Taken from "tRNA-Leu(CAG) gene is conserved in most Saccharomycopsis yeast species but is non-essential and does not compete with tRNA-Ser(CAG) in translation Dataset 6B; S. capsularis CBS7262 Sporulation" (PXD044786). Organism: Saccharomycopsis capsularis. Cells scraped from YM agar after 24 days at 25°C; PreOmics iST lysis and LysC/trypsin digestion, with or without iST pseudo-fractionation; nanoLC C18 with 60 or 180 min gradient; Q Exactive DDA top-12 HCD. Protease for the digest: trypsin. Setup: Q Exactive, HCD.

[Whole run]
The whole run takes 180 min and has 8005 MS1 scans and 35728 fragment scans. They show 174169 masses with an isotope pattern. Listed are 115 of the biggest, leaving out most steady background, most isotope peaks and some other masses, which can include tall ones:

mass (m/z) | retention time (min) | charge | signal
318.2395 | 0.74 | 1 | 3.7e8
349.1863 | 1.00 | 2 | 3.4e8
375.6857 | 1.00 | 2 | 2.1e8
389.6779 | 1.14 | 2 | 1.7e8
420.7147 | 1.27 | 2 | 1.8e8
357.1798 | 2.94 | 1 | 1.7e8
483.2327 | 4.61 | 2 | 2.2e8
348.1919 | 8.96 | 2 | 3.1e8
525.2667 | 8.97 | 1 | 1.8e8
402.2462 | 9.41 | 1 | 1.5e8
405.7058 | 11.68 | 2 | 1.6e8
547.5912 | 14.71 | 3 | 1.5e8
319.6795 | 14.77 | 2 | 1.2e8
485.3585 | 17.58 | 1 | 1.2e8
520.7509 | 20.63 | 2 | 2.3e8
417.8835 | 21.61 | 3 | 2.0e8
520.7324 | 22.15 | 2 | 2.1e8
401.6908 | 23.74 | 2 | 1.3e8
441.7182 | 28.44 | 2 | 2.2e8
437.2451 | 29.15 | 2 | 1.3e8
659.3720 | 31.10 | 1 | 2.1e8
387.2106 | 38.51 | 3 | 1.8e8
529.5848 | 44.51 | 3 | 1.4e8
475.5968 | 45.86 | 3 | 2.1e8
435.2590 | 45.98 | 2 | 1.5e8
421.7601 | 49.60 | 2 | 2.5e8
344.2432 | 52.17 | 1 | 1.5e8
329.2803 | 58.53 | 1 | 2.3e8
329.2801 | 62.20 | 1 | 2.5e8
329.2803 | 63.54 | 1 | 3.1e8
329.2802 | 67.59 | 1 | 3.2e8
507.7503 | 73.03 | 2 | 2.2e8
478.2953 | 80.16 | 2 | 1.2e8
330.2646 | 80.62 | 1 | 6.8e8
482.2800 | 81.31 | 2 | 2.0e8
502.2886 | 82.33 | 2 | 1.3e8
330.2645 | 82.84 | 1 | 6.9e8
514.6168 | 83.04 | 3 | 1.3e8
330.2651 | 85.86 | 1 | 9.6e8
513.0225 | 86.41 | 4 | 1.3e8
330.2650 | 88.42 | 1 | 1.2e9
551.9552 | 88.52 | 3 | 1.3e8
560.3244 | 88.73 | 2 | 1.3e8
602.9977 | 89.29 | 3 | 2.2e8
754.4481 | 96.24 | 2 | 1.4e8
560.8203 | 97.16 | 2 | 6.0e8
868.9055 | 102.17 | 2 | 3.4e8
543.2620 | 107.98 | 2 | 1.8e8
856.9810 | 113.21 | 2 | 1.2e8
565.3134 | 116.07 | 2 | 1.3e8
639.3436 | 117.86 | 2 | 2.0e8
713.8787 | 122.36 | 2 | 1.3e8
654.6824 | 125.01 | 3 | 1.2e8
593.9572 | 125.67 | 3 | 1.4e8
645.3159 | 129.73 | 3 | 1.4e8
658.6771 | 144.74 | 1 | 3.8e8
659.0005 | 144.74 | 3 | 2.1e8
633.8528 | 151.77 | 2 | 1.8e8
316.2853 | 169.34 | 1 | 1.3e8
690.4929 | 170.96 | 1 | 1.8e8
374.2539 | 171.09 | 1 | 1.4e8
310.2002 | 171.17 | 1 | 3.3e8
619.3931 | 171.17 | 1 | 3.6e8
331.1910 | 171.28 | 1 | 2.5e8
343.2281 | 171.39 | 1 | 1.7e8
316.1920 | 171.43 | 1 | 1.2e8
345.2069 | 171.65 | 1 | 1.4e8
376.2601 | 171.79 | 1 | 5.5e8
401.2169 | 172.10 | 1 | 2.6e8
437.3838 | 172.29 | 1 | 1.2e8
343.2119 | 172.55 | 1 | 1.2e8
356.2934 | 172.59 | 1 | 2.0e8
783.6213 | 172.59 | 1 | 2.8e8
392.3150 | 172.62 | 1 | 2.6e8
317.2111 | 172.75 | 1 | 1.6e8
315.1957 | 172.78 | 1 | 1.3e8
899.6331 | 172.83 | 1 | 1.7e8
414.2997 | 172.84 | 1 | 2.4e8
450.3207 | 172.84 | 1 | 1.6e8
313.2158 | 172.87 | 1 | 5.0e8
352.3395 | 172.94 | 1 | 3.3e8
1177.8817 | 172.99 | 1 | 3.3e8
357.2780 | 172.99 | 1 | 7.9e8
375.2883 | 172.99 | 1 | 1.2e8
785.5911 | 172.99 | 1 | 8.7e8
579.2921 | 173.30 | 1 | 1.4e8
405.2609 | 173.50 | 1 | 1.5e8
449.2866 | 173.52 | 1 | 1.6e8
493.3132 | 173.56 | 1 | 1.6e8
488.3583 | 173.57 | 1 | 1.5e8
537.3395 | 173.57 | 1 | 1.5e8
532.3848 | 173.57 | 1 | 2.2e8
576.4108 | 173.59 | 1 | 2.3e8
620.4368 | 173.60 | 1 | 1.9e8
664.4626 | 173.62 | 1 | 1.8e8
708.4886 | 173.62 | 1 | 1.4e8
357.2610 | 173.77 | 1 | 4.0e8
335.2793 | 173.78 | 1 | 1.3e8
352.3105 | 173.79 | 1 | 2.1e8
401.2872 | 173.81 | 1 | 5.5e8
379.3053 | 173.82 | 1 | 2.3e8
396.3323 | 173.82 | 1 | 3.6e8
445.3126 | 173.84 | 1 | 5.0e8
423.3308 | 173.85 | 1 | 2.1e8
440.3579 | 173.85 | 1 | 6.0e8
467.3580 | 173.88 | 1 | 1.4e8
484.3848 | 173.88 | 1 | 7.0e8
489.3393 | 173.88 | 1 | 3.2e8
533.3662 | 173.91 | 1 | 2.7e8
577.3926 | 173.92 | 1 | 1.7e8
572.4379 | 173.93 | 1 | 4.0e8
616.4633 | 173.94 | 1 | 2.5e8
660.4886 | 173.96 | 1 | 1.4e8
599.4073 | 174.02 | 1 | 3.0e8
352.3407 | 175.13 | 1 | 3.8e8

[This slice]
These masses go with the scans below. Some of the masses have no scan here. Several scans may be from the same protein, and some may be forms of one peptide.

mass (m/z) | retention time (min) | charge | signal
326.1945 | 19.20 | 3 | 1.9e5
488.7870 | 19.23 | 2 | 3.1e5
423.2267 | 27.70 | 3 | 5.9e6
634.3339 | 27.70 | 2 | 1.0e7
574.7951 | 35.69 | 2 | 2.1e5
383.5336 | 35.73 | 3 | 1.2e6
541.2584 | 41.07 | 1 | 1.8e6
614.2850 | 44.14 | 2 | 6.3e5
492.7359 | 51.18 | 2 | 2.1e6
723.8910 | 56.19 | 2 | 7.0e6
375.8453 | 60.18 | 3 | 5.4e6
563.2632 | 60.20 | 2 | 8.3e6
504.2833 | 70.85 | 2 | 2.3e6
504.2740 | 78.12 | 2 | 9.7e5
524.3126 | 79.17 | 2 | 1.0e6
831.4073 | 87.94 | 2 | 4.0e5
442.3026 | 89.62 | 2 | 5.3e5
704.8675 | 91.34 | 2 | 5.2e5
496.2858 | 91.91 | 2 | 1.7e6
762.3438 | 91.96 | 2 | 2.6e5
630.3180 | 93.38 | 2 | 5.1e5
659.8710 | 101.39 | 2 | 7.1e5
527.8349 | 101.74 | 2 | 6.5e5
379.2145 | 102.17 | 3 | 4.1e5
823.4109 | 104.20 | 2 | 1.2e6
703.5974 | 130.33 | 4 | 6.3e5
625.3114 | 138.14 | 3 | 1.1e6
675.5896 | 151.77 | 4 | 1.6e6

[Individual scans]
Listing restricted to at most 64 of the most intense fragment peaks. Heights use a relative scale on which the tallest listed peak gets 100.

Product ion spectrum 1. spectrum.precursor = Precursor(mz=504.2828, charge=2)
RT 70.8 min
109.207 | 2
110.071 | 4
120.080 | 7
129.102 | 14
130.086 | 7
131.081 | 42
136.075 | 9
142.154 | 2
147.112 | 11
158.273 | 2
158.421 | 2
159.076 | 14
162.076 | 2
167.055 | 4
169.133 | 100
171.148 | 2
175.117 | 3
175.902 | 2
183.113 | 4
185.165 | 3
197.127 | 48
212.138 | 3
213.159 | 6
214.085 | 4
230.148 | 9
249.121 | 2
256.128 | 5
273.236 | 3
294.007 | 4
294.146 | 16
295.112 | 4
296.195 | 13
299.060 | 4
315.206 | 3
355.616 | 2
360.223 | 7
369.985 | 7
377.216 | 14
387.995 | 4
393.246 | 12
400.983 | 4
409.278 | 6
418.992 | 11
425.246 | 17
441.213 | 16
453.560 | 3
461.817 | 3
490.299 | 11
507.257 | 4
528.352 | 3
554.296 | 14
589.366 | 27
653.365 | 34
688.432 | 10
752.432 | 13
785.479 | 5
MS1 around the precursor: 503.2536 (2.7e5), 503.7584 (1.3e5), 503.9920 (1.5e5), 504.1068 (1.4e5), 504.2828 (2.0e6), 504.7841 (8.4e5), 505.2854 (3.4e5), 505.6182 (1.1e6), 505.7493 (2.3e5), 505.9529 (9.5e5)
Top hit: SAPVVLFM(ox)K, 99%
Matched peaks: y(1) = 147.112; y(2) = 294.146; y(3) = 441.213; y(4) = 554.296; y(5) = 653.365; y(6) = 752.432; y(7)(2+) = 425.246; b(2) = 159.076; b(3) = 256.128; y(1)-H2O = 129.102; y(1)-NH3 = 130.086; y(2)-CH4SO = 230.148; y(3)-CH4SO = 377.216; y(4)-CH4SO = 490.299; y(5)-CH4SO = 589.366; y(6)-CH4SO = 688.432; y(7)-CH4SO(2+) = 393.246; a(2) = 131.081; int PVV = 296.195; int VLF = 360.223; int PVVL = 409.278; int VLFM(ox) = 507.257; immonium F = 120.080

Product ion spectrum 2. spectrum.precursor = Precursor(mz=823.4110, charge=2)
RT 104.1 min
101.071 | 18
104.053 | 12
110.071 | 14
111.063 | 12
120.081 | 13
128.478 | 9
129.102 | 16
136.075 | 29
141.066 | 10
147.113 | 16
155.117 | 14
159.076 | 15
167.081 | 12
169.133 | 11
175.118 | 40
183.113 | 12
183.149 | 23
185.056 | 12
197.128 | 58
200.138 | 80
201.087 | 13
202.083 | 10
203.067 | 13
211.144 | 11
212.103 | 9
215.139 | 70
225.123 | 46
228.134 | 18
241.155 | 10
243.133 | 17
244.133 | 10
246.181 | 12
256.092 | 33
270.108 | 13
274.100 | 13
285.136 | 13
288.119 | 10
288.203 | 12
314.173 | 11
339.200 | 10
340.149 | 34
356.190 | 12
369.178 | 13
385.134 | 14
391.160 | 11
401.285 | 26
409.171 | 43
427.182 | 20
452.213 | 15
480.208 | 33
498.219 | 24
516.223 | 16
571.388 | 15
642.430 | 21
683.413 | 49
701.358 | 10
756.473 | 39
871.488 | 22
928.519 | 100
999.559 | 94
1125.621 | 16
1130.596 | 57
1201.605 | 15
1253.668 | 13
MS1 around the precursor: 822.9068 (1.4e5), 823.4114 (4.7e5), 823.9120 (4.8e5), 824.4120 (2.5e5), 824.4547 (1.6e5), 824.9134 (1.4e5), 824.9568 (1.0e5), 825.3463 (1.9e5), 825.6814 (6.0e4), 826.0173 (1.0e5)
Top hit: ELDSAMAGDNAGILLR, 99%
Matched peaks: y(1) = 175.118; y(2) = 288.203; y(3) = 401.285; y(5) = 571.388; y(6) = 642.430; y(7) = 756.473; y(8) = 871.488; y(9) = 928.519; y(10) = 999.559; y(11) = 1130.596; b(2) = 243.133; b(5) = 516.223; b(2)-H2O = 225.123; b(3)-H2O = 340.149; b(4)-H2O = 427.182; b(5)-H2O = 498.219; a(2) = 215.139; int SA-H2O = 141.066; int SA = 159.076; int DS-H2O = 185.056; int DS = 203.067; int NAGI = 356.190; immonium M = 104.053

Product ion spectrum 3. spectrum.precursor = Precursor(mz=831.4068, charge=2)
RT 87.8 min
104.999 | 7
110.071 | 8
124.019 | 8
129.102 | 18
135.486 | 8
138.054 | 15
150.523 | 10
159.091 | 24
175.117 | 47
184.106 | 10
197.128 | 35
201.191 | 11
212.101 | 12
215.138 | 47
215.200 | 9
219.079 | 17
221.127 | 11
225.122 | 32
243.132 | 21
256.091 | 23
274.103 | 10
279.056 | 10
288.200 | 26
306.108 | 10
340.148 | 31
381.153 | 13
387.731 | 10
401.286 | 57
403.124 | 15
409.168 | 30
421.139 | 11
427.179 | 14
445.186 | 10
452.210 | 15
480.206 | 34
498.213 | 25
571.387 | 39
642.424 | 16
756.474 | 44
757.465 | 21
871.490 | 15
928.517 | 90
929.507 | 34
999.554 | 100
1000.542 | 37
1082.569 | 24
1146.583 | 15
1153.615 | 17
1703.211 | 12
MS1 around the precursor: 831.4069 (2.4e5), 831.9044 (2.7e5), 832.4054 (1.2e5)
Relative to scan 2, this peptide measures about 15.99 Da heavier. Shared peaks include scan 2's y(2), y(3), y(5), y(6), y(7), y(8), y(9) and y(10). Moved by the same mass: that scan's y(11) to 1146.583.
Top hit: ELDSAM(ox)AGDNAGILLR, 99%
Matched peaks: y(1) = 175.117; y(2) = 288.200; y(3) = 401.286; y(5) = 571.387; y(6) = 642.424; y(7) = 756.474; y(8) = 871.490; y(9) = 928.517; y(10) = 999.554; y(11) = 1146.583; b(2) = 243.132; b(4) = 445.186; y(12)-CH4SO = 1153.615; b(2)-H2O = 225.122; b(3)-H2O = 340.148; b(4)-H2O = 427.179; b(5)-H2O = 498.213; a(2) = 215.138; int AM(ox) = 219.079; int DSA-H2O = 256.091; int DSA = 274.103; int SAM(ox) = 306.108; int DSAM(ox) = 421.139

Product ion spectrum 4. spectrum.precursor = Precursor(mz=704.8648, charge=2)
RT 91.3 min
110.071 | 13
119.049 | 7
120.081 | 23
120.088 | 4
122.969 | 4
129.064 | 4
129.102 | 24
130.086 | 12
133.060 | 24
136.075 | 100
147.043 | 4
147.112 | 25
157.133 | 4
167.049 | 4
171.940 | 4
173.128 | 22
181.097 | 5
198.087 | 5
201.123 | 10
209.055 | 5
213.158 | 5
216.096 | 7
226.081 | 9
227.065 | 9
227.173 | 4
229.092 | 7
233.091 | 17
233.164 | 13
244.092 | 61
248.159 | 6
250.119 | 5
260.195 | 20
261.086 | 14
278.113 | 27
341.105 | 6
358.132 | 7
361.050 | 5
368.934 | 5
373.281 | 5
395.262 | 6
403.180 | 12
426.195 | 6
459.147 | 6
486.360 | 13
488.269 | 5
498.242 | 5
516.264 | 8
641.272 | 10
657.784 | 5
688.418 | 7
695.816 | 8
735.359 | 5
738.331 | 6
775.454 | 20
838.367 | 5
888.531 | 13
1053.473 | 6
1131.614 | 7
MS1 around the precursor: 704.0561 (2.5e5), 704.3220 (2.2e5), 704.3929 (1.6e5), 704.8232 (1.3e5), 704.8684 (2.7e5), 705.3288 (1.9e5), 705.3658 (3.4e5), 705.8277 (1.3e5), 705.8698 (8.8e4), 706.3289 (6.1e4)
Top hit: YNNELSSDLIIK, 99%
Matched peaks: y(1) = 147.112; y(2) = 260.195; y(3) = 373.281; y(4) = 486.360; y(6) = 688.418; y(7) = 775.454; y(8) = 888.531; y(10) = 1131.614; b(2) = 278.113; y(1)-H2O = 129.102; y(1)-NH3 = 130.086; b(2)-NH3 = 261.086; a(2) = 250.119; int NNE = 358.132; int LSSD = 403.180; immonium Y = 136.075

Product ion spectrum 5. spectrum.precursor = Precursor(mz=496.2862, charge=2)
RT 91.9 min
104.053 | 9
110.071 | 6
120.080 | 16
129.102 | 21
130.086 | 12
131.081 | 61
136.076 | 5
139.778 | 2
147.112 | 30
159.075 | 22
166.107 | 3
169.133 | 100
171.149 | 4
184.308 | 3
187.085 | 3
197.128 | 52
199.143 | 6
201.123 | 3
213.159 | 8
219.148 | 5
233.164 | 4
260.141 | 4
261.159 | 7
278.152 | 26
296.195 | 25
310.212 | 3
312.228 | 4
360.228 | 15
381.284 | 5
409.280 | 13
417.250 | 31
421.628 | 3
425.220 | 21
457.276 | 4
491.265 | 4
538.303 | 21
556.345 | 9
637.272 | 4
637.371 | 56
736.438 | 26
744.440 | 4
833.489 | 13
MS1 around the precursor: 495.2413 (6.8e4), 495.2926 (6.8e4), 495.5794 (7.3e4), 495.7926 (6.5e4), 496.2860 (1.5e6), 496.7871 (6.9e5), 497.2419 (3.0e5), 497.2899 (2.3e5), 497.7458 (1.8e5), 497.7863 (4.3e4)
Compared with scan 1, the neutral mass is about 15.99 Da lighter. The peaks in common include scan 1's b(2) and y(1). Shifted by that mass: that scan's y(2) to 278.152, y(3) to 425.220, y(4) to 538.303, y(5) to 637.371, y(6) to 736.438.
Top hit: SAPVVLFMK, 99%
Matched peaks: y(1) = 147.112; y(2) = 278.152; y(3) = 425.220; y(4) = 538.303; y(5) = 637.371; y(6) = 736.438; y(7) = 833.489; y(7)(2+) = 417.250; b(2) = 159.075; y(1)-H2O = 129.102; y(1)-NH3 = 130.086; y(2)-H2O = 260.141; a(2) = 131.081; int PV-CO = 169.133; int VV-CO = 171.149; int PV = 197.128; int VV = 199.143; int VL = 213.159; int LF-CO = 233.164; int LF = 261.159; int PVV = 296.195; int VVL = 312.228; int VLF = 360.228; int PVVL = 409.280; int VLFM = 491.265; int PVVLF = 556.345; immonium M = 104.053; immonium F = 120.080

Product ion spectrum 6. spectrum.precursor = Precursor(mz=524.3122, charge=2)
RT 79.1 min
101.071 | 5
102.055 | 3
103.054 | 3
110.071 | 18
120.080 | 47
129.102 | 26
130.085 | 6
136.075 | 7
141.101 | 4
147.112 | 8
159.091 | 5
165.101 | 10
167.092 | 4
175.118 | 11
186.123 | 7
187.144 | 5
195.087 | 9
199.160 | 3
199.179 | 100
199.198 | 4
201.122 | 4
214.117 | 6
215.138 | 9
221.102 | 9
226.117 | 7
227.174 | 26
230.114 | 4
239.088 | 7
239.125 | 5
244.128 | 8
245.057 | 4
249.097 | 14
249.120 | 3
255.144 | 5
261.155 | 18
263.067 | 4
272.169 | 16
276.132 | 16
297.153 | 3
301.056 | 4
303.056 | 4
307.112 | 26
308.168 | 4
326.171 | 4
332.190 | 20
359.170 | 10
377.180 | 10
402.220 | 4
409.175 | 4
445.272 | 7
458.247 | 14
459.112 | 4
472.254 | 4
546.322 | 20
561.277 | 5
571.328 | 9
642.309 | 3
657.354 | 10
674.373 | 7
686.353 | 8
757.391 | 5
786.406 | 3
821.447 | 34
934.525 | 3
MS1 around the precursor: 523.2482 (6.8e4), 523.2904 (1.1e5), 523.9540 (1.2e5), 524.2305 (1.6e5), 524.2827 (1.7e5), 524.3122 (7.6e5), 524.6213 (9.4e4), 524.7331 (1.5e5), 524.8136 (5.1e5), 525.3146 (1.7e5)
Top hit: LIFQTIANK, 99%
Matched peaks: y(1) = 147.112; y(2) = 261.155; y(3) = 332.190; y(4) = 445.272; y(5) = 546.322; y(6) = 674.373; y(7) = 821.447; y(8) = 934.525; b(2) = 227.174; y(1)-H2O = 129.102; y(1)-NH3 = 130.085; y(2)-NH3 = 244.128; y(6)-NH3 = 657.354; y(7)-H2O(2+) = 402.220; a(2) = 199.179; int TI-CO = 187.144; int TI = 215.138; int QT = 230.114; int FQ = 276.132; int FQT-H2O = 359.170; int FQT = 377.180; immonium Q = 101.071; immonium F = 120.080

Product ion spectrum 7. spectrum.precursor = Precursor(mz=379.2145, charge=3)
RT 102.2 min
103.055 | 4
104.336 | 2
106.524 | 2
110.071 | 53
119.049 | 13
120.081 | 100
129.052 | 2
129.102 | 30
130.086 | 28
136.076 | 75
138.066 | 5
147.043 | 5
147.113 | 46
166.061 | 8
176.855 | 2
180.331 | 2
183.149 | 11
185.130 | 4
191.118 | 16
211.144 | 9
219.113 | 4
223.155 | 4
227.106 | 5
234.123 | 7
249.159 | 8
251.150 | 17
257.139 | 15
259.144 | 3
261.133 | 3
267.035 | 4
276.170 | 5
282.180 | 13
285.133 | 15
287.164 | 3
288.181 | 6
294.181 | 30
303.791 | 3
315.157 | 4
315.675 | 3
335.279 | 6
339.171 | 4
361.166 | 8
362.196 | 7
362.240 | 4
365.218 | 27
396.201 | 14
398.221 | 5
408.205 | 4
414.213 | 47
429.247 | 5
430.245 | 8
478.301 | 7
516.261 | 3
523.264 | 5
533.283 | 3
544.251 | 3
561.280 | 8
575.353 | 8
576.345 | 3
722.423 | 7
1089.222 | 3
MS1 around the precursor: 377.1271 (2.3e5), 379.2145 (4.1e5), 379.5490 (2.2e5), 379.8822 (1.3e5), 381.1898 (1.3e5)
Top hit: YIHFPIAFK, 99%
Matched peaks: y(1) = 147.113; y(2) = 294.181; y(3) = 365.218; y(4) = 478.301; y(5) = 575.353; y(5)(2+) = 288.181; y(6) = 722.423; y(7)(2+) = 430.245; y(7)(3+) = 287.164; b(3) = 414.213; b(4) = 561.280; y(1)-H2O = 129.102; y(1)-NH3 = 130.086; y(2)-H2O = 276.170; b(2)-H2O = 259.144; b(3)-H2O = 396.201; a(2) = 249.159; a(4) = 533.283; int PI-CO = 183.149; int IA = 185.130; int AF-CO = 191.118; int PI = 211.144; int AF = 219.113; int IH-CO = 223.155; int IH = 251.150; int HF-CO = 257.139; int PIA = 282.180; int HF = 285.133; int IHF = 398.221; int FPIA = 429.247; immonium H = 110.071; immonium F = 120.081; immonium Y = 136.076

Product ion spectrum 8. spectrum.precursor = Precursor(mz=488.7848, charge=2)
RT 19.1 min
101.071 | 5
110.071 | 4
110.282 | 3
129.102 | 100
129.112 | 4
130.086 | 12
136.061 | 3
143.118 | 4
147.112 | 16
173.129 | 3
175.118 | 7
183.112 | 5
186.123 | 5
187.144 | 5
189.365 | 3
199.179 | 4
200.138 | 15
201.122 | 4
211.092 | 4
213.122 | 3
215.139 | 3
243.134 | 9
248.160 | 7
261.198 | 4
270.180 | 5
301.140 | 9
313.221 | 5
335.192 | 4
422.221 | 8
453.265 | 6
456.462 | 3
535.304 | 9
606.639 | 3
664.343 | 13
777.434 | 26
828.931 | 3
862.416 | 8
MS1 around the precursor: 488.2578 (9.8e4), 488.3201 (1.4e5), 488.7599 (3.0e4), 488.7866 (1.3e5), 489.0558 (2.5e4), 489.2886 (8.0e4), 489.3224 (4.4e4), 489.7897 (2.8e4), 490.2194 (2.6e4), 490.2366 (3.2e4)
Top hit: AKIELSSTK, 99%
Matched peaks: y(1) = 147.112; y(2) = 248.160; y(3) = 335.192; y(4) = 422.221; y(5) = 535.304; y(6) = 664.343; y(7) = 777.434; y(8)(2+) = 453.265; b(2) = 200.138; b(3) = 313.221; y(1)-H2O = 129.102; y(1)-NH3 = 130.086; b(2)-NH3 = 183.112; b(4)-NH3(2+) = 213.122

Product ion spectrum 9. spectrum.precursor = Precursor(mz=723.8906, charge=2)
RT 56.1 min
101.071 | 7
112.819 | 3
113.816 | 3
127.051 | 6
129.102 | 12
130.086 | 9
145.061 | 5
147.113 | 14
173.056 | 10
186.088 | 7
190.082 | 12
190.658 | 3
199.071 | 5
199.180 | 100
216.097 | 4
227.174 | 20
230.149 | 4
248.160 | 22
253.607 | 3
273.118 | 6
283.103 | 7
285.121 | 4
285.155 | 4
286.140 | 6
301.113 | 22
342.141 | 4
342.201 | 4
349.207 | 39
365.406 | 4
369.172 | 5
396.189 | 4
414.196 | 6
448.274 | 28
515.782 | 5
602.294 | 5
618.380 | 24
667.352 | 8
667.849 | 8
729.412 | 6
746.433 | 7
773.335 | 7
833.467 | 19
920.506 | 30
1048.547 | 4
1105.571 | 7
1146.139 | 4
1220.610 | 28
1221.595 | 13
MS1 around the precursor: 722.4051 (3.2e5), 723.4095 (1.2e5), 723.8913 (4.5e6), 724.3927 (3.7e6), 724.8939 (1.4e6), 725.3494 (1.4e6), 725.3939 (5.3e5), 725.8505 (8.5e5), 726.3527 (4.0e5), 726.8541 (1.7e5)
Top hit: LLN(deam)GQSSQGIVTTK, 99%
Matched peaks: y(1) = 147.113; y(2) = 248.160; y(3) = 349.207; y(4) = 448.274; y(6) = 618.380; y(7) = 746.433; y(8) = 833.467; y(9) = 920.506; y(10) = 1048.547; y(11) = 1105.571; y(12) = 1220.610; y(13)(2+) = 667.352; b(2) = 227.174; b(3) = 342.201; y(1)-H2O = 129.102; y(1)-NH3 = 130.086; y(2)-H2O = 230.149; y(7)-NH3 = 729.412; y(10)-H2O(2+) = 515.782; y(12)-NH3(2+) = 602.294; a(2) = 199.180; int N(deam)G-CO = 145.061; int N(deam)G = 173.056; int GQ = 186.088; int QS = 216.097; int GQS = 273.118; int LN(deam)G = 286.140; int N(deam)GQ = 301.113; int LN(deam)GQ = 414.196; immonium Q = 101.071; y(13)(2+)+i = 667.849

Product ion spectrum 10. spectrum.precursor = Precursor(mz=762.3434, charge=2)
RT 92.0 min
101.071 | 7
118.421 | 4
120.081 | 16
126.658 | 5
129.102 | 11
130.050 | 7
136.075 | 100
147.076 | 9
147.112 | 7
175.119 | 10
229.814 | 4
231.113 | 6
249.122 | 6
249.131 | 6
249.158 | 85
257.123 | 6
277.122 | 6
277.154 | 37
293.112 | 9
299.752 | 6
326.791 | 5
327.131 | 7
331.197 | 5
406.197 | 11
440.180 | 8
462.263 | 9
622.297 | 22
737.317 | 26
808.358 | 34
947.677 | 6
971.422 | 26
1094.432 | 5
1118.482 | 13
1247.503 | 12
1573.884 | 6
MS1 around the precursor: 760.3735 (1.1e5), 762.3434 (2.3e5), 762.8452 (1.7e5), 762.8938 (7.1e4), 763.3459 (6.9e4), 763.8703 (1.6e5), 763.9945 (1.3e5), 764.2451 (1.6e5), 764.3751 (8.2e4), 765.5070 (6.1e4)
Top hit: LYEFYADC(cam)SSIR, 99%
Matched peaks: y(1) = 175.119; y(4) = 462.263; y(5) = 622.297; y(6) = 737.317; y(7) = 808.358; y(8) = 971.422; y(9) = 1118.482; b(2) = 277.154; b(3) = 406.197; a(2) = 249.158; int YE = 293.112; int YEF = 440.180; immonium F = 120.081; immonium Y = 136.075

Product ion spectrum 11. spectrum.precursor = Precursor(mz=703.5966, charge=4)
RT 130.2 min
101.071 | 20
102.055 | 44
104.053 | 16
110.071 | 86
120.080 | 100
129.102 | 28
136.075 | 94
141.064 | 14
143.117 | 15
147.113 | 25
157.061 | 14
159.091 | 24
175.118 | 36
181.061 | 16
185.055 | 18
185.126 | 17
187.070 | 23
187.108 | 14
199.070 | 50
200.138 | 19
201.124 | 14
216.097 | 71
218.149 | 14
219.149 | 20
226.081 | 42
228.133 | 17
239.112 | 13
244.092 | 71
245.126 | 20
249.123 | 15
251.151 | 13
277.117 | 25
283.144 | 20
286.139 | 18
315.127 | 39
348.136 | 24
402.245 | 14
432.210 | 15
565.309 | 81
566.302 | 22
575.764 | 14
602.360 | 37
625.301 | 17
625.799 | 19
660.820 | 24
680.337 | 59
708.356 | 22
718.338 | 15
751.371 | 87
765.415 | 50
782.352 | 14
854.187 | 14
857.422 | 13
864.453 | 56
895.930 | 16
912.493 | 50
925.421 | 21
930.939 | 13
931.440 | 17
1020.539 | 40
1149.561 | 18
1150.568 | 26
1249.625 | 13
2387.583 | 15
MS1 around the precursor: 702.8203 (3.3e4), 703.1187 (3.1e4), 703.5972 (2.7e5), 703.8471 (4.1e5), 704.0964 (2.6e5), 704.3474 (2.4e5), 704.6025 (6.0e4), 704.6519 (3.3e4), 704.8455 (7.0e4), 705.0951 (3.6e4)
Top hit: NEAVDATHLAEFHQVEGVIADYNIR, 90%
Matched peaks: y(1) = 175.118; y(3) = 402.245; y(4) = 565.309; y(5) = 680.337; y(6) = 751.371; y(7) = 864.453; y(9) = 1020.539; b(2) = 244.092; b(3) = 315.127; b(13)(2+) = 718.338; b(14)(2+) = 782.352; y(10)-H2O(2+) = 566.302; b(2)-H2O = 226.081; a(2) = 216.097; int LA = 185.126; int DA = 187.070; int QV-CO = 200.138; int QV = 228.133; int TH = 239.112; int EF-CO = 249.123; int HL = 251.151; int EF = 277.117; int AVD = 286.139; immonium Q = 101.071; immonium E = 102.055; immonium H = 110.071; immonium F = 120.080; immonium Y = 136.075

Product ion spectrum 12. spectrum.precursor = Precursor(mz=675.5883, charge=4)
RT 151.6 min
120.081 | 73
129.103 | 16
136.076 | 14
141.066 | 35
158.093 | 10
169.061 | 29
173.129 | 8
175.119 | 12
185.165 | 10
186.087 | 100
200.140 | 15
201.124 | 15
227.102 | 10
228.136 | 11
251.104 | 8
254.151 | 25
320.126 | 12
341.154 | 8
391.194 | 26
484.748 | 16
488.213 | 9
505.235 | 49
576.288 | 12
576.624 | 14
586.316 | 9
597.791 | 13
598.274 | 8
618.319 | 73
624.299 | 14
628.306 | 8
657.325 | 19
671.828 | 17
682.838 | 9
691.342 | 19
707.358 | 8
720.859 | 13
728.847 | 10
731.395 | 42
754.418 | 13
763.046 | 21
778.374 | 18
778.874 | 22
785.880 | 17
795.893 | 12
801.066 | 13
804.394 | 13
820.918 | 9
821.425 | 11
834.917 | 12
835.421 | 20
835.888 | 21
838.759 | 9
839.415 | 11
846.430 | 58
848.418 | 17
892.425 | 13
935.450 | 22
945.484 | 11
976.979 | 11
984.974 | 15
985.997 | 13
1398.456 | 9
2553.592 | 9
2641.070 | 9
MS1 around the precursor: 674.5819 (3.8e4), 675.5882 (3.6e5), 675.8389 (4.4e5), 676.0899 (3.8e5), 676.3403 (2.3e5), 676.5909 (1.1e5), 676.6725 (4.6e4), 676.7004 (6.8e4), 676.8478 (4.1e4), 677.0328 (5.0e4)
Top hit: ANIDGFLVGGASLKPEFVDIINSRE plus a calcium ion in place of two protons (+37.947 Da), site not determined, 40%
Matched peaks: y(3) = 391.194; y(4) = 505.235; y(5) = 618.319; y(6) = 731.395; y(7) = 846.430; y(8) = 945.484; y(17)(2+) = 935.450; y(22)(3+) = 801.066; y(23)(3+) = 838.759; b(2) = 186.087; b(16)(2+) = 804.394; b(19)(2+) = 984.974; y(4)-NH3 = 488.213; b(2)-NH3 = 169.061; a(2) = 158.093; int SL-CO = 173.129; int NI-CO = 200.140; int SL = 201.124; int NI = 228.136; int DGF = 320.126; immonium F = 120.081

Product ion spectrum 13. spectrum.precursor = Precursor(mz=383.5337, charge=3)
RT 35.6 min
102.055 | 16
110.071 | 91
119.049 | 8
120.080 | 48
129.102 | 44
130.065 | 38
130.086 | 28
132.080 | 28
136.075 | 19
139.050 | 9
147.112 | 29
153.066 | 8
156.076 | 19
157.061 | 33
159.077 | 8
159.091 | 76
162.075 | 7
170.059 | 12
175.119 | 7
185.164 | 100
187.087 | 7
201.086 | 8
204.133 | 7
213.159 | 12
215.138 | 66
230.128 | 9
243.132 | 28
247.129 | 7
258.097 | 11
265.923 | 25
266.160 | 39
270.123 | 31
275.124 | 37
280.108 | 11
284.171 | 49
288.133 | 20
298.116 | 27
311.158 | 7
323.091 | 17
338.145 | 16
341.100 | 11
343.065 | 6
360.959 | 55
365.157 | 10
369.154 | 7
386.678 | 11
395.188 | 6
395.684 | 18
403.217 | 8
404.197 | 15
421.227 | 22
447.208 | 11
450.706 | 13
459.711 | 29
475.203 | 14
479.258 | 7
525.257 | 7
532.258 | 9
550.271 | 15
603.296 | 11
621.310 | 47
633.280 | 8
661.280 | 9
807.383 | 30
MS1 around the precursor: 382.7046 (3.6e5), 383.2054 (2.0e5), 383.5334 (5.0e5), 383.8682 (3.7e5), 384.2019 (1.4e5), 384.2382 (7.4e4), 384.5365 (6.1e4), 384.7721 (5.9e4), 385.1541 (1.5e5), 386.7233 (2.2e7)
Top hit: VIEWAEHHK, 99%
Matched peaks: y(1) = 147.112; y(2) = 284.171; y(3) = 421.227; y(4) = 550.271; y(5) = 621.310; y(5)(2+) = 311.158; y(6) = 807.383; y(6)(2+) = 404.197; y(8)(2+) = 525.257; b(2) = 213.159; y(1)-H2O = 129.102; y(1)-NH3 = 130.086; y(2)-H2O = 266.160; y(3)-H2O = 403.217; y(4)-H2O = 532.258; y(5)-H2O = 603.296; y(6)-H2O(2+) = 395.188; y(6)-NH3(2+) = 395.684; y(7)-H2O(2+) = 459.711; a(2) = 185.164; int AE = 201.086; int IE-CO = 215.138; int IE = 243.132; int HH-CO = 247.129; int HH = 275.124; int AEH = 338.145; int AEHH = 475.203; immonium E = 102.055; immonium H = 110.071; immonium W = 159.091

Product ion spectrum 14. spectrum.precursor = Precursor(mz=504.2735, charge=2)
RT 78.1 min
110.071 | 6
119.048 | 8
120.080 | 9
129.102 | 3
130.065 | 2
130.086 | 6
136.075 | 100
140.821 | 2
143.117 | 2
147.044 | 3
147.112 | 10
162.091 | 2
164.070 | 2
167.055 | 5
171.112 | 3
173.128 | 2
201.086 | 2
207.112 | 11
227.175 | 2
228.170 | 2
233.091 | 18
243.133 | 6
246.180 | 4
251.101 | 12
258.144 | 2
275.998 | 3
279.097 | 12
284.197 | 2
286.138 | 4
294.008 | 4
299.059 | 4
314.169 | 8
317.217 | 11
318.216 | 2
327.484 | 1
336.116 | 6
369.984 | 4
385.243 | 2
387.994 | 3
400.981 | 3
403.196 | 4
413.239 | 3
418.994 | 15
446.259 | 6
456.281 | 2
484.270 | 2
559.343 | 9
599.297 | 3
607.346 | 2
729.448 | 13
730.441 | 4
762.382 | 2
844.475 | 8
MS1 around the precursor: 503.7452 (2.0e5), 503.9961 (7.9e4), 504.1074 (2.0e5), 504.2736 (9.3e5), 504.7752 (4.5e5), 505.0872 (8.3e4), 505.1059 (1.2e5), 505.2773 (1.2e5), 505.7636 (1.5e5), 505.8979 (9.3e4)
Top hit: YDGLLEAVK, 99%
Matched peaks: y(1) = 147.112; y(2) = 246.180; y(3) = 317.217; y(4) = 446.259; y(5) = 559.343; y(7) = 729.448; y(8) = 844.475; b(2) = 279.097; b(3) = 336.116; y(1)-H2O = 129.102; y(1)-NH3 = 130.086; y(2)-H2O = 228.170; a(2) = 251.101; int GL-CO = 143.117; int GL = 171.112; int EA = 201.086; int LL = 227.175; int LE = 243.133; int GLL = 284.197; int DGL = 286.138; int LEA = 314.169; int GLLE = 413.239; immonium Y = 136.075

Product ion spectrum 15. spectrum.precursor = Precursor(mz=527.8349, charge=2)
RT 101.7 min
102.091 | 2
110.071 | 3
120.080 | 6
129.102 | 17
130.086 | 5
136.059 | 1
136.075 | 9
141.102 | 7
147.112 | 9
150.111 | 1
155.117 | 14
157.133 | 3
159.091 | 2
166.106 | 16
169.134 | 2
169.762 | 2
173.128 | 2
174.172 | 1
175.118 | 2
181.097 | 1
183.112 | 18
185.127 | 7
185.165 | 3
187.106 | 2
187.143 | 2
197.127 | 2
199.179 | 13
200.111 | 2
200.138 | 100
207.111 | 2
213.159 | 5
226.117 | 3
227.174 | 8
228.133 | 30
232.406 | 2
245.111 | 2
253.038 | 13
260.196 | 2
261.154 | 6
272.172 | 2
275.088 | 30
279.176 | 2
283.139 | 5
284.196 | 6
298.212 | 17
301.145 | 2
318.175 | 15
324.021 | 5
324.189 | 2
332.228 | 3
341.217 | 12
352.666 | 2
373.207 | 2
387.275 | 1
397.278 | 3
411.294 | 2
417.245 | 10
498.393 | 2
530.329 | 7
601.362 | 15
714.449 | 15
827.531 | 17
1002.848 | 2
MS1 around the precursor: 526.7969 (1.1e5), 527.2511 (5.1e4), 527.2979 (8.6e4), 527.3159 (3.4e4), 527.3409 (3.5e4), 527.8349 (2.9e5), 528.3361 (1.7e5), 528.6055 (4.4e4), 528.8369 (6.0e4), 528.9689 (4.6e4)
Top hit: NIIIALVGNK, 99%
Matched peaks: y(1) = 147.112; y(2) = 261.154; y(3) = 318.175; y(4) = 417.245; y(5) = 530.329; y(6) = 601.362; y(7) = 714.449; y(8) = 827.531; b(2) = 228.133; b(3) = 341.217; y(1)-H2O = 129.102; y(1)-NH3 = 130.086; b(3)-NH3 = 324.189; a(2) = 200.138; int IA-CO = 157.133; int IA = 185.127; int LV-CO = 185.165; int II-CO = 199.179; int LV = 213.159; int II = 227.174; int ALV = 284.196; int IIA = 298.212; int IALV = 397.278; int IIIA = 411.294

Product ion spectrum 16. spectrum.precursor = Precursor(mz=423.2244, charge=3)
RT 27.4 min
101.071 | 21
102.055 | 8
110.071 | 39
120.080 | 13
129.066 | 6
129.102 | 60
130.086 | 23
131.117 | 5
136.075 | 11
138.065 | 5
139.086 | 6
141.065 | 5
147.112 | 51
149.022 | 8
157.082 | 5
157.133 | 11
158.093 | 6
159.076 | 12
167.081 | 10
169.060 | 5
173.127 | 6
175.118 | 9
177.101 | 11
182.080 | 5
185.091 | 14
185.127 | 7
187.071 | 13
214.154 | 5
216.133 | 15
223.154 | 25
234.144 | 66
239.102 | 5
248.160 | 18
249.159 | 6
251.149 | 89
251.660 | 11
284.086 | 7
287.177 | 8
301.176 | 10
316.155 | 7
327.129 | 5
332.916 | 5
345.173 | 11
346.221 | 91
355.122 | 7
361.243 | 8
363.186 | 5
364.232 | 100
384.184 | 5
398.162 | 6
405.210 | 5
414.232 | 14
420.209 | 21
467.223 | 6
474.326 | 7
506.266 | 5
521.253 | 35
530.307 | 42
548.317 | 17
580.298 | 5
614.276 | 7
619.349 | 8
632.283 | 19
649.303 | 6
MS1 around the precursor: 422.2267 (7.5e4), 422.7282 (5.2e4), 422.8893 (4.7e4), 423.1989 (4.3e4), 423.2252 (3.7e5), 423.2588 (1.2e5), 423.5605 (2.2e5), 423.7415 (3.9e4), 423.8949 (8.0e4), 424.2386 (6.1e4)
Top hit: HLIPSAQTGESK, 99%
Matched peaks: y(1) = 147.112; y(2) = 234.144; y(3) = 363.186; y(4) = 420.209; y(5) = 521.253; b(2) = 251.149; b(3) = 364.232; b(5) = 548.317; b(6) = 619.349; y(1)-H2O = 129.102; y(1)-NH3 = 130.086; y(2)-H2O = 216.133; y(3)-H2O = 345.173; y(6)-NH3 = 632.283; y(6)-H2O(2+) = 316.155; b(3)-H2O = 346.221; b(5)-H2O = 530.307; b(6)-H2O(2+) = 301.176; a(2) = 223.154; int SA-H2O = 141.065; int SA = 159.076; int PS-H2O = 167.081; int GE-H2O = 169.060; int PS = 185.091; int GE = 187.071; int PSAQ = 384.184; immonium Q = 101.071; immonium E = 102.055; immonium H = 110.071

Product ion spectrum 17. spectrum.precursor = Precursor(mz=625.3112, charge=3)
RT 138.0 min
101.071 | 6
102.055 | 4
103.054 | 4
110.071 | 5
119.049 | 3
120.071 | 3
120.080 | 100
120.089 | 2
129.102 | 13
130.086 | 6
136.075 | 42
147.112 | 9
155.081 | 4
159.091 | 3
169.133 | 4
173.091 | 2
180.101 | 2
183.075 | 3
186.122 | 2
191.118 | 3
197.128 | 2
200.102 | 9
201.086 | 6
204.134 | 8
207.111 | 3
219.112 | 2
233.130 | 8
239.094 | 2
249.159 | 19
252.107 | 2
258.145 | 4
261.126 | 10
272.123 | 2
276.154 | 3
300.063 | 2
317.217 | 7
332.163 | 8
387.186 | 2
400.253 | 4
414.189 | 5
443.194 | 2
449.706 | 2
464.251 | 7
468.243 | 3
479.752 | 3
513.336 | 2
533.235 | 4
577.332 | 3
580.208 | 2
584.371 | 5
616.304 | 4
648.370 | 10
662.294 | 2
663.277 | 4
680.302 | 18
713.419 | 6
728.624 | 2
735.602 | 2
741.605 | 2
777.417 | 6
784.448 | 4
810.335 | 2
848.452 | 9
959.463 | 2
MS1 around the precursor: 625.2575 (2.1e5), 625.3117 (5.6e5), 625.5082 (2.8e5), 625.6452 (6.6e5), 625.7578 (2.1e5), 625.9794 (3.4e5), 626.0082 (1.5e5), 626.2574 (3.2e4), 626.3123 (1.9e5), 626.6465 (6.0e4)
Top hit: M(ox)LASNFFAQAEALM(ox)LGK, 99%
Matched peaks: y(1) = 147.112; y(2) = 204.134; y(3) = 317.217; y(4) = 464.251; y(5) = 577.332; y(6) = 648.370; y(7) = 777.417; y(8) = 848.452; b(2) = 261.126; b(3) = 332.163; b(5) = 533.235; b(6) = 680.302; y(1)-H2O = 129.102; y(1)-NH3 = 130.086; y(2)-H2O = 186.122; y(4)-CH4SO = 400.253; y(5)-CH4SO = 513.336; y(6)-CH4SO = 584.371; y(7)-CH4SO = 713.419; y(8)-CH4SO = 784.448; y(9)-H2O(2+) = 479.752; b(2)-CH4SO = 197.128; b(6)-CH4SO = 616.304; b(6)-H2O = 662.294; b(6)-NH3 = 663.277; b(7)-NH3 = 810.335; a(2) = 233.130; int AE-CO = 173.091; int AE-H2O = 183.075; int FA-CO = 191.118; int AQ = 200.102; int AE = 201.086; int FA = 219.112; int AEA = 272.123; immonium Q = 101.071; immonium E = 102.055; immonium F = 120.080

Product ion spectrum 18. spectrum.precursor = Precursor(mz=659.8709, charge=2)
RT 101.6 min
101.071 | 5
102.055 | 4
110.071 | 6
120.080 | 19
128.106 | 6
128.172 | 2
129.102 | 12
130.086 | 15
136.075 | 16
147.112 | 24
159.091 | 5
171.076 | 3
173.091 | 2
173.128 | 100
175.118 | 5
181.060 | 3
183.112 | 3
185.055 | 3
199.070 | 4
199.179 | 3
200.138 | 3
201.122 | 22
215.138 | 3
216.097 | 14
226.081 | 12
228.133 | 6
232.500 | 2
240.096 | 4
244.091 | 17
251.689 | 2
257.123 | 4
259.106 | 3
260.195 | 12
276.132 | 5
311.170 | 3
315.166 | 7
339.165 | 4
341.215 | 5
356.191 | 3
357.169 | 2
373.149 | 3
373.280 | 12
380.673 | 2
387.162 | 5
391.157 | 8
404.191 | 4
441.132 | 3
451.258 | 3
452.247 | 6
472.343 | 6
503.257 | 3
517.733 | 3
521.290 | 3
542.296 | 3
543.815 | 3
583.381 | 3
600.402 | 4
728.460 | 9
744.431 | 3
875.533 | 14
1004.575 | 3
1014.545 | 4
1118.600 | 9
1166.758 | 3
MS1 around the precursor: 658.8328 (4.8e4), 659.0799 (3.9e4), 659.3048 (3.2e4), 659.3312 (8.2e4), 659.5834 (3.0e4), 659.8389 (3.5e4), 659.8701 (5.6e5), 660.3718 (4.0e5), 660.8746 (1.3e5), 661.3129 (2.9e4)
Top hit: SLNEFQQVLIK, 99%
Matched peaks: y(1) = 147.112; y(2) = 260.195; y(3) = 373.280; y(4) = 472.343; y(5) = 600.402; y(6) = 728.460; y(7) = 875.533; y(8) = 1004.575; b(2) = 201.122; b(3) = 315.166; y(1)-H2O = 129.102; y(1)-NH3 = 130.086; y(5)-NH3 = 583.381; b(2)-H2O = 183.112; a(2) = 173.128; int LN-CO = 200.138; int NE-CO = 216.097; int NE-H2O = 226.081; int LN = 228.133; int NE = 244.091; int QQ = 257.123; int FQ = 276.132; int QVL = 341.215; int QQV = 356.191; int NEF-H2O = 373.149; int NEF = 391.157; int FQQ = 404.191; int FQQV = 503.257; immonium Q = 101.071; immonium E = 102.055; immonium F = 120.080

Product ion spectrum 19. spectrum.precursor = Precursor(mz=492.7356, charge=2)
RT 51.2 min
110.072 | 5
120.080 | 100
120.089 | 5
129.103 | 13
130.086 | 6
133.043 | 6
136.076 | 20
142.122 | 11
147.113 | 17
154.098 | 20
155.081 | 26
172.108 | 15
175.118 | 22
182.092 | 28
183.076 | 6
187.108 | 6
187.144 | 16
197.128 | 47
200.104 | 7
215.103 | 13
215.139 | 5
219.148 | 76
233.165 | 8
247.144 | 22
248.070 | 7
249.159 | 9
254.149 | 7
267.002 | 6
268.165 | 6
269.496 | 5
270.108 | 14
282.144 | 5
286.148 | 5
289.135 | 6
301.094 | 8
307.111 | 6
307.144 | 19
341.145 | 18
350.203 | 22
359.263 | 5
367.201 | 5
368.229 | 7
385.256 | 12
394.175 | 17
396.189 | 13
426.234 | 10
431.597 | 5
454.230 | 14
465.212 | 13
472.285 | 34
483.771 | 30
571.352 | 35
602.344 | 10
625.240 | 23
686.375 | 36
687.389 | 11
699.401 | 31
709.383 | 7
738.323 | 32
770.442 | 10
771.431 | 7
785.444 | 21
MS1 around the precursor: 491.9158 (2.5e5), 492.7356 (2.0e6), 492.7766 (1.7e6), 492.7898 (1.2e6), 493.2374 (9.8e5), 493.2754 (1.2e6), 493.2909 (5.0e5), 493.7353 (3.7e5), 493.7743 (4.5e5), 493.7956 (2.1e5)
Top hit: FVLC(cam)ASC(cam)K, 99%
Matched peaks: y(1) = 147.113; y(2) = 307.144; y(3) = 394.175; y(4) = 465.212; y(5) = 625.240; y(6) = 738.323; b(2) = 247.144; y(1)-H2O = 129.103; y(1)-NH3 = 130.086; a(2) = 219.148; immonium F = 120.080; immonium C(cam) = 133.043

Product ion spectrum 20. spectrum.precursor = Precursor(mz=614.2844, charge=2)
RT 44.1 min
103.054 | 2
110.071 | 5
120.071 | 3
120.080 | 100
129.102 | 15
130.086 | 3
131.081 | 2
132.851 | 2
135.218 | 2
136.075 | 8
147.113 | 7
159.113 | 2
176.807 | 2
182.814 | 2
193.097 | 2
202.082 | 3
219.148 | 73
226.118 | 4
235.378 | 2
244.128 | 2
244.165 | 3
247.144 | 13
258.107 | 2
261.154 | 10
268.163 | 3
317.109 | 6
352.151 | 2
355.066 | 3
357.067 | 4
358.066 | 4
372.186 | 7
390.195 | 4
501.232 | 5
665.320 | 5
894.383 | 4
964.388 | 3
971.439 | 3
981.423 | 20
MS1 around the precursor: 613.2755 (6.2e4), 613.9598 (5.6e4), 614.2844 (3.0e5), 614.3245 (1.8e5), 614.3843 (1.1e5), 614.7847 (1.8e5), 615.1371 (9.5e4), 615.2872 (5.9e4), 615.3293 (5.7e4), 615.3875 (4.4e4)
Top hit: FVSNDFQENK, 99%
Matched peaks: y(1) = 147.113; y(2) = 261.154; y(3) = 390.195; y(5) = 665.320; y(7) = 894.383; y(8) = 981.423; b(2) = 247.144; y(1)-H2O = 129.102; y(1)-NH3 = 130.086; y(2)-NH3 = 244.128; y(3)-H2O = 372.186; y(4)-NH3 = 501.232; y(8)-NH3 = 964.388; a(2) = 219.148; int SN = 202.082; int QE = 258.107; int SND = 317.109; immonium F = 120.080

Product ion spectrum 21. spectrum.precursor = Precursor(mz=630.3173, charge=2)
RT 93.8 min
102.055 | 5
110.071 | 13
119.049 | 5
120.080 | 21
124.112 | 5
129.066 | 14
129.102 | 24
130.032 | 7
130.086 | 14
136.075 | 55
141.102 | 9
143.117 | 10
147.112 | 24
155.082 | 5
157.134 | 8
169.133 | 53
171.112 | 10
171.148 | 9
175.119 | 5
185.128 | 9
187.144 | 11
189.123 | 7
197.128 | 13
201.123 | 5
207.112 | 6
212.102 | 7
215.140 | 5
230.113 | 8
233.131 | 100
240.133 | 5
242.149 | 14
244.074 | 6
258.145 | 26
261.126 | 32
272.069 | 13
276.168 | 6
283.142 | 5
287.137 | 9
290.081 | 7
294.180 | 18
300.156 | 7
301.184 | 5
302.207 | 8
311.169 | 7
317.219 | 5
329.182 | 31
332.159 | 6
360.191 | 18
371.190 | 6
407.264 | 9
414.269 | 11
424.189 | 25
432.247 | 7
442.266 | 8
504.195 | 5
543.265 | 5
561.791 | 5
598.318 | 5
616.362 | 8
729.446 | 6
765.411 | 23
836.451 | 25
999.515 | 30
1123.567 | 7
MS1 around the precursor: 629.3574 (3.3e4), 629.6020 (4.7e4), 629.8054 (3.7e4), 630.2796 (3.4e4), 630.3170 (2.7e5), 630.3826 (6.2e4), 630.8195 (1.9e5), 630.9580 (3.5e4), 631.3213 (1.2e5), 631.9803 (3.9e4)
Top hit: M(ox)LYAGATELFK, 99%
Matched peaks: y(1) = 147.112; y(2) = 294.180; y(3) = 407.264; y(7) = 765.411; y(8) = 836.451; y(9) = 999.515; b(2) = 261.126; b(3) = 424.189; y(1)-H2O = 129.102; y(1)-NH3 = 130.086; y(2)-H2O = 276.168; b(2)-CH4SO = 197.128; b(3)-CH4SO = 360.191; a(2) = 233.131; parent-CH4SO(2+) = 598.318; int AG = 129.066; int GAT-H2O = 212.102; int GAT = 230.113; immonium E = 102.055; immonium F = 120.080; immonium Y = 136.075

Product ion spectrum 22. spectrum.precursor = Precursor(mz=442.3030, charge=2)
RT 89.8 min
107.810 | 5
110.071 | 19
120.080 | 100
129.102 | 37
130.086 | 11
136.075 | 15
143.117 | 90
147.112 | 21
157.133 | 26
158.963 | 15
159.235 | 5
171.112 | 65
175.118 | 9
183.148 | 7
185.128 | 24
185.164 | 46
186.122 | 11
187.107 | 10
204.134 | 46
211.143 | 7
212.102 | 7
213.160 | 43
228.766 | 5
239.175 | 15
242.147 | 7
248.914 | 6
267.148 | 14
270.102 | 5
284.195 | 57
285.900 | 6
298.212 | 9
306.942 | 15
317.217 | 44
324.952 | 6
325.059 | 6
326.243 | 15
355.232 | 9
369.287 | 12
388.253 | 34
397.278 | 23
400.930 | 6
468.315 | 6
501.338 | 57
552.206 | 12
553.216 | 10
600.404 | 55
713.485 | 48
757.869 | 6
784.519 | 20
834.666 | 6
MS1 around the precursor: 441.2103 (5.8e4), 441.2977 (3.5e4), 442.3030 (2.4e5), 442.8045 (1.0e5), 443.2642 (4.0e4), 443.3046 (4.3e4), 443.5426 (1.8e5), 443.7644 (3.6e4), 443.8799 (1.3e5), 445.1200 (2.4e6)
Top hit: VAIVLALGK, 99%
Matched peaks: y(1) = 147.112; y(2) = 204.134; y(3) = 317.217; y(4) = 388.253; y(5) = 501.338; y(6) = 600.404; y(7) = 713.485; y(8) = 784.519; b(2) = 171.112; b(3) = 284.195; y(1)-H2O = 129.102; y(1)-NH3 = 130.086; y(2)-H2O = 186.122; y(2)-NH3 = 187.107; a(2) = 143.117; int AI-CO = 157.133; int AI = 185.128; int IV-CO = 185.164; int IV = 213.160; int ALG = 242.147; int LAL = 298.212; int IVL = 326.243; int LALG = 355.232; int AIVL = 397.278

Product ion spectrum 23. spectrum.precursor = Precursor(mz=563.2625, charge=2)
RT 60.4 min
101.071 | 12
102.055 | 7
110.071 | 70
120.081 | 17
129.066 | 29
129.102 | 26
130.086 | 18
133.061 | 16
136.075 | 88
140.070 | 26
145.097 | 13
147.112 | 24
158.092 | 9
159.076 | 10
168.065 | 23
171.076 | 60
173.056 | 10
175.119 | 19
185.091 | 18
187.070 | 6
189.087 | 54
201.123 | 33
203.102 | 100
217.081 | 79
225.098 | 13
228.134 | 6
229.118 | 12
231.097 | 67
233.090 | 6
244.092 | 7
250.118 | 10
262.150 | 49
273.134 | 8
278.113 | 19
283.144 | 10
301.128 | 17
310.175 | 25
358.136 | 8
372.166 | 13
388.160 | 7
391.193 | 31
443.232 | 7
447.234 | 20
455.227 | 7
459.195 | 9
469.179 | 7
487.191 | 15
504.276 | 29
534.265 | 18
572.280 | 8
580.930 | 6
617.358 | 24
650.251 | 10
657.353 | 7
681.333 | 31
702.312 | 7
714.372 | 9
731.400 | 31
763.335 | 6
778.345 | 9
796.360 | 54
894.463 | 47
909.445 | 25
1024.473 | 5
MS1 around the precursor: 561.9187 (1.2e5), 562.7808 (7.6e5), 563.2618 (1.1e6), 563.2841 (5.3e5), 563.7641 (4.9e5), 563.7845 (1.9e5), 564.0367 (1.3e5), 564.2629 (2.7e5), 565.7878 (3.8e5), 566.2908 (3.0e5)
Top hit: TEVDFSHYK, 99%
Matched peaks: y(1) = 147.112; y(2) = 310.175; y(3) = 447.234; y(4) = 534.265; y(5) = 681.333; y(6) = 796.360; y(8) = 1024.473; b(2) = 231.097; y(1)-H2O = 129.102; y(1)-NH3 = 130.086; y(6)-H2O = 778.345; a(2) = 203.102; int FSH = 372.166; int SHY = 388.160; int DFSH = 487.191; immonium E = 102.055; immonium H = 110.071; immonium F = 120.081; immonium Y = 136.075

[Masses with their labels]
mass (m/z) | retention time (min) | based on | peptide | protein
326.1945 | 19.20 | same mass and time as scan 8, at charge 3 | AKIELSSTK | Hsp70 family ATPase (A0AAV5QP65)
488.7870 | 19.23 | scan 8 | AKIELSSTK | Hsp70 family ATPase (A0AAV5QP65)
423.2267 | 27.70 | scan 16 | HLIPSAQTGESK | 14-3-3 family protein (A0AAV5QVW4)
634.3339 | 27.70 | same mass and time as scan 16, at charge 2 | HLIPSAQTGESK | 14-3-3 family protein (A0AAV5QVW4)
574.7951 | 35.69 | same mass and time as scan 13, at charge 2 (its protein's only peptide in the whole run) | VIEWAEHHK | E3 ubiquitin ligase complex SCF subunit (A0AAV5QFM5) (rests on one peptide)
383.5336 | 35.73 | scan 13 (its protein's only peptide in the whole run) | VIEWAEHHK | E3 ubiquitin ligase complex SCF subunit (A0AAV5QFM5) (rests on one peptide)
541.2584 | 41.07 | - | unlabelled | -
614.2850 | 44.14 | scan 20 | FVSNDFQENK | Rab family GTPase (A0AAV5QLM6)
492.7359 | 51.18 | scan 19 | FVLC(cam)ASC(cam)K | Translation initiation factor eIF5 (A0AAV5QMI5)
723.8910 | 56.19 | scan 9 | LLN(deam)GQSSQGIVTTK | Glycerol-3-phosphate dehydrogenase [NAD(+)] (A0AAV5QKB5)
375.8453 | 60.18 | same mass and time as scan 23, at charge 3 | TEVDFSHYK | ATP synthase subunit d, mitochondrial (A0AAV5QJF3)
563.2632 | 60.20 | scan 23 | TEVDFSHYK | ATP synthase subunit d, mitochondrial (A0AAV5QJF3)
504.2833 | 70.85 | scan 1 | SAPVVLFM(ox)K | Monothiol glutaredoxin-5, mitochondrial (A0AAV5QTS2)
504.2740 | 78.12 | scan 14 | YDGLLEAVK | MAP2
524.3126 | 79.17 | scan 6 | LIFQTIANK | 26S proteasome regulatory subunit 6B homolog (A0AAV5QKA2)
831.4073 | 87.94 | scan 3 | ELDSAM(ox)AGDNAGILLR | Elongation factor Tu (A0AAV5QQH5)
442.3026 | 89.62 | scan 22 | VAIVLALGK | Translation initiation factor RLI1 (A0AAV5QDY8)
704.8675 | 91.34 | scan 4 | YNNELSSDLIIK | Proteasome regulatory particle lid subunit (A0AAV5QS75)
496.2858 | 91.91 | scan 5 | SAPVVLFMK | Monothiol glutaredoxin-5, mitochondrial (A0AAV5QTS2)
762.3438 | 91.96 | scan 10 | LYEFYADC(cam)SSIR | Sla2 protein (A0AAV5QU06)
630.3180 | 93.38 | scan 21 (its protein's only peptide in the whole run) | M(ox)LYAGATELFK | Aim7 protein (A0AAV5QIJ4) (rests on one peptide)
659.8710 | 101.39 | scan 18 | SLNEFQQVLIK | Proteasome regulatory particle lid subunit (A0AAV5QS75)
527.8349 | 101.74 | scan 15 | NIIIALVGNK | Rab family GTPase (A0AAV5QLM6)
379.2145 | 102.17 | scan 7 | YIHFPIAFK | Trifunctional aldehyde reductase/xylose reductase/glucose 1-dehydrogenase (NADP(+)) (A0AAV5QPM5)
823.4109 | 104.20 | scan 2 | ELDSAMAGDNAGILLR | Elongation factor Tu (A0AAV5QQH5)
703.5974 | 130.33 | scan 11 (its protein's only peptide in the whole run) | NEAVDATHLAEFHQVEGVIADYNIR | phenylalanine--tRNA ligase (A0AAV5QJL4) (rests on one peptide)
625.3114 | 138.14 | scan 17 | M(ox)LASNFFAQAEALM(ox)LGK | Glucose-6-phosphate isomerase (A0AAV5QQR8)
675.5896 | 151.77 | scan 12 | ANIDGFLVGGASLKPEFVDIINSRE and a calcium ion in place of two protons (+37.947 Da), position not fixed by the fragments (only a guess) | Triosephosphate isomerase (A0AAV5QHG6), if the peptide is right

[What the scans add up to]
- Scans 4 and 18: 2 peptides of Proteasome regulatory particle lid subunit (DASC09_046440, A0AAV5QS75, Saccharomycopsis crataegensis). These scans cover residues 302-324 of its 426 residues.
- Scans 15 and 20: 2 peptides of Rab family GTPase (DASC09_031850, A0AAV5QLM6, Saccharomycopsis crataegensis). These scans cover residues 28-37 and 113-122 of its 215 residues.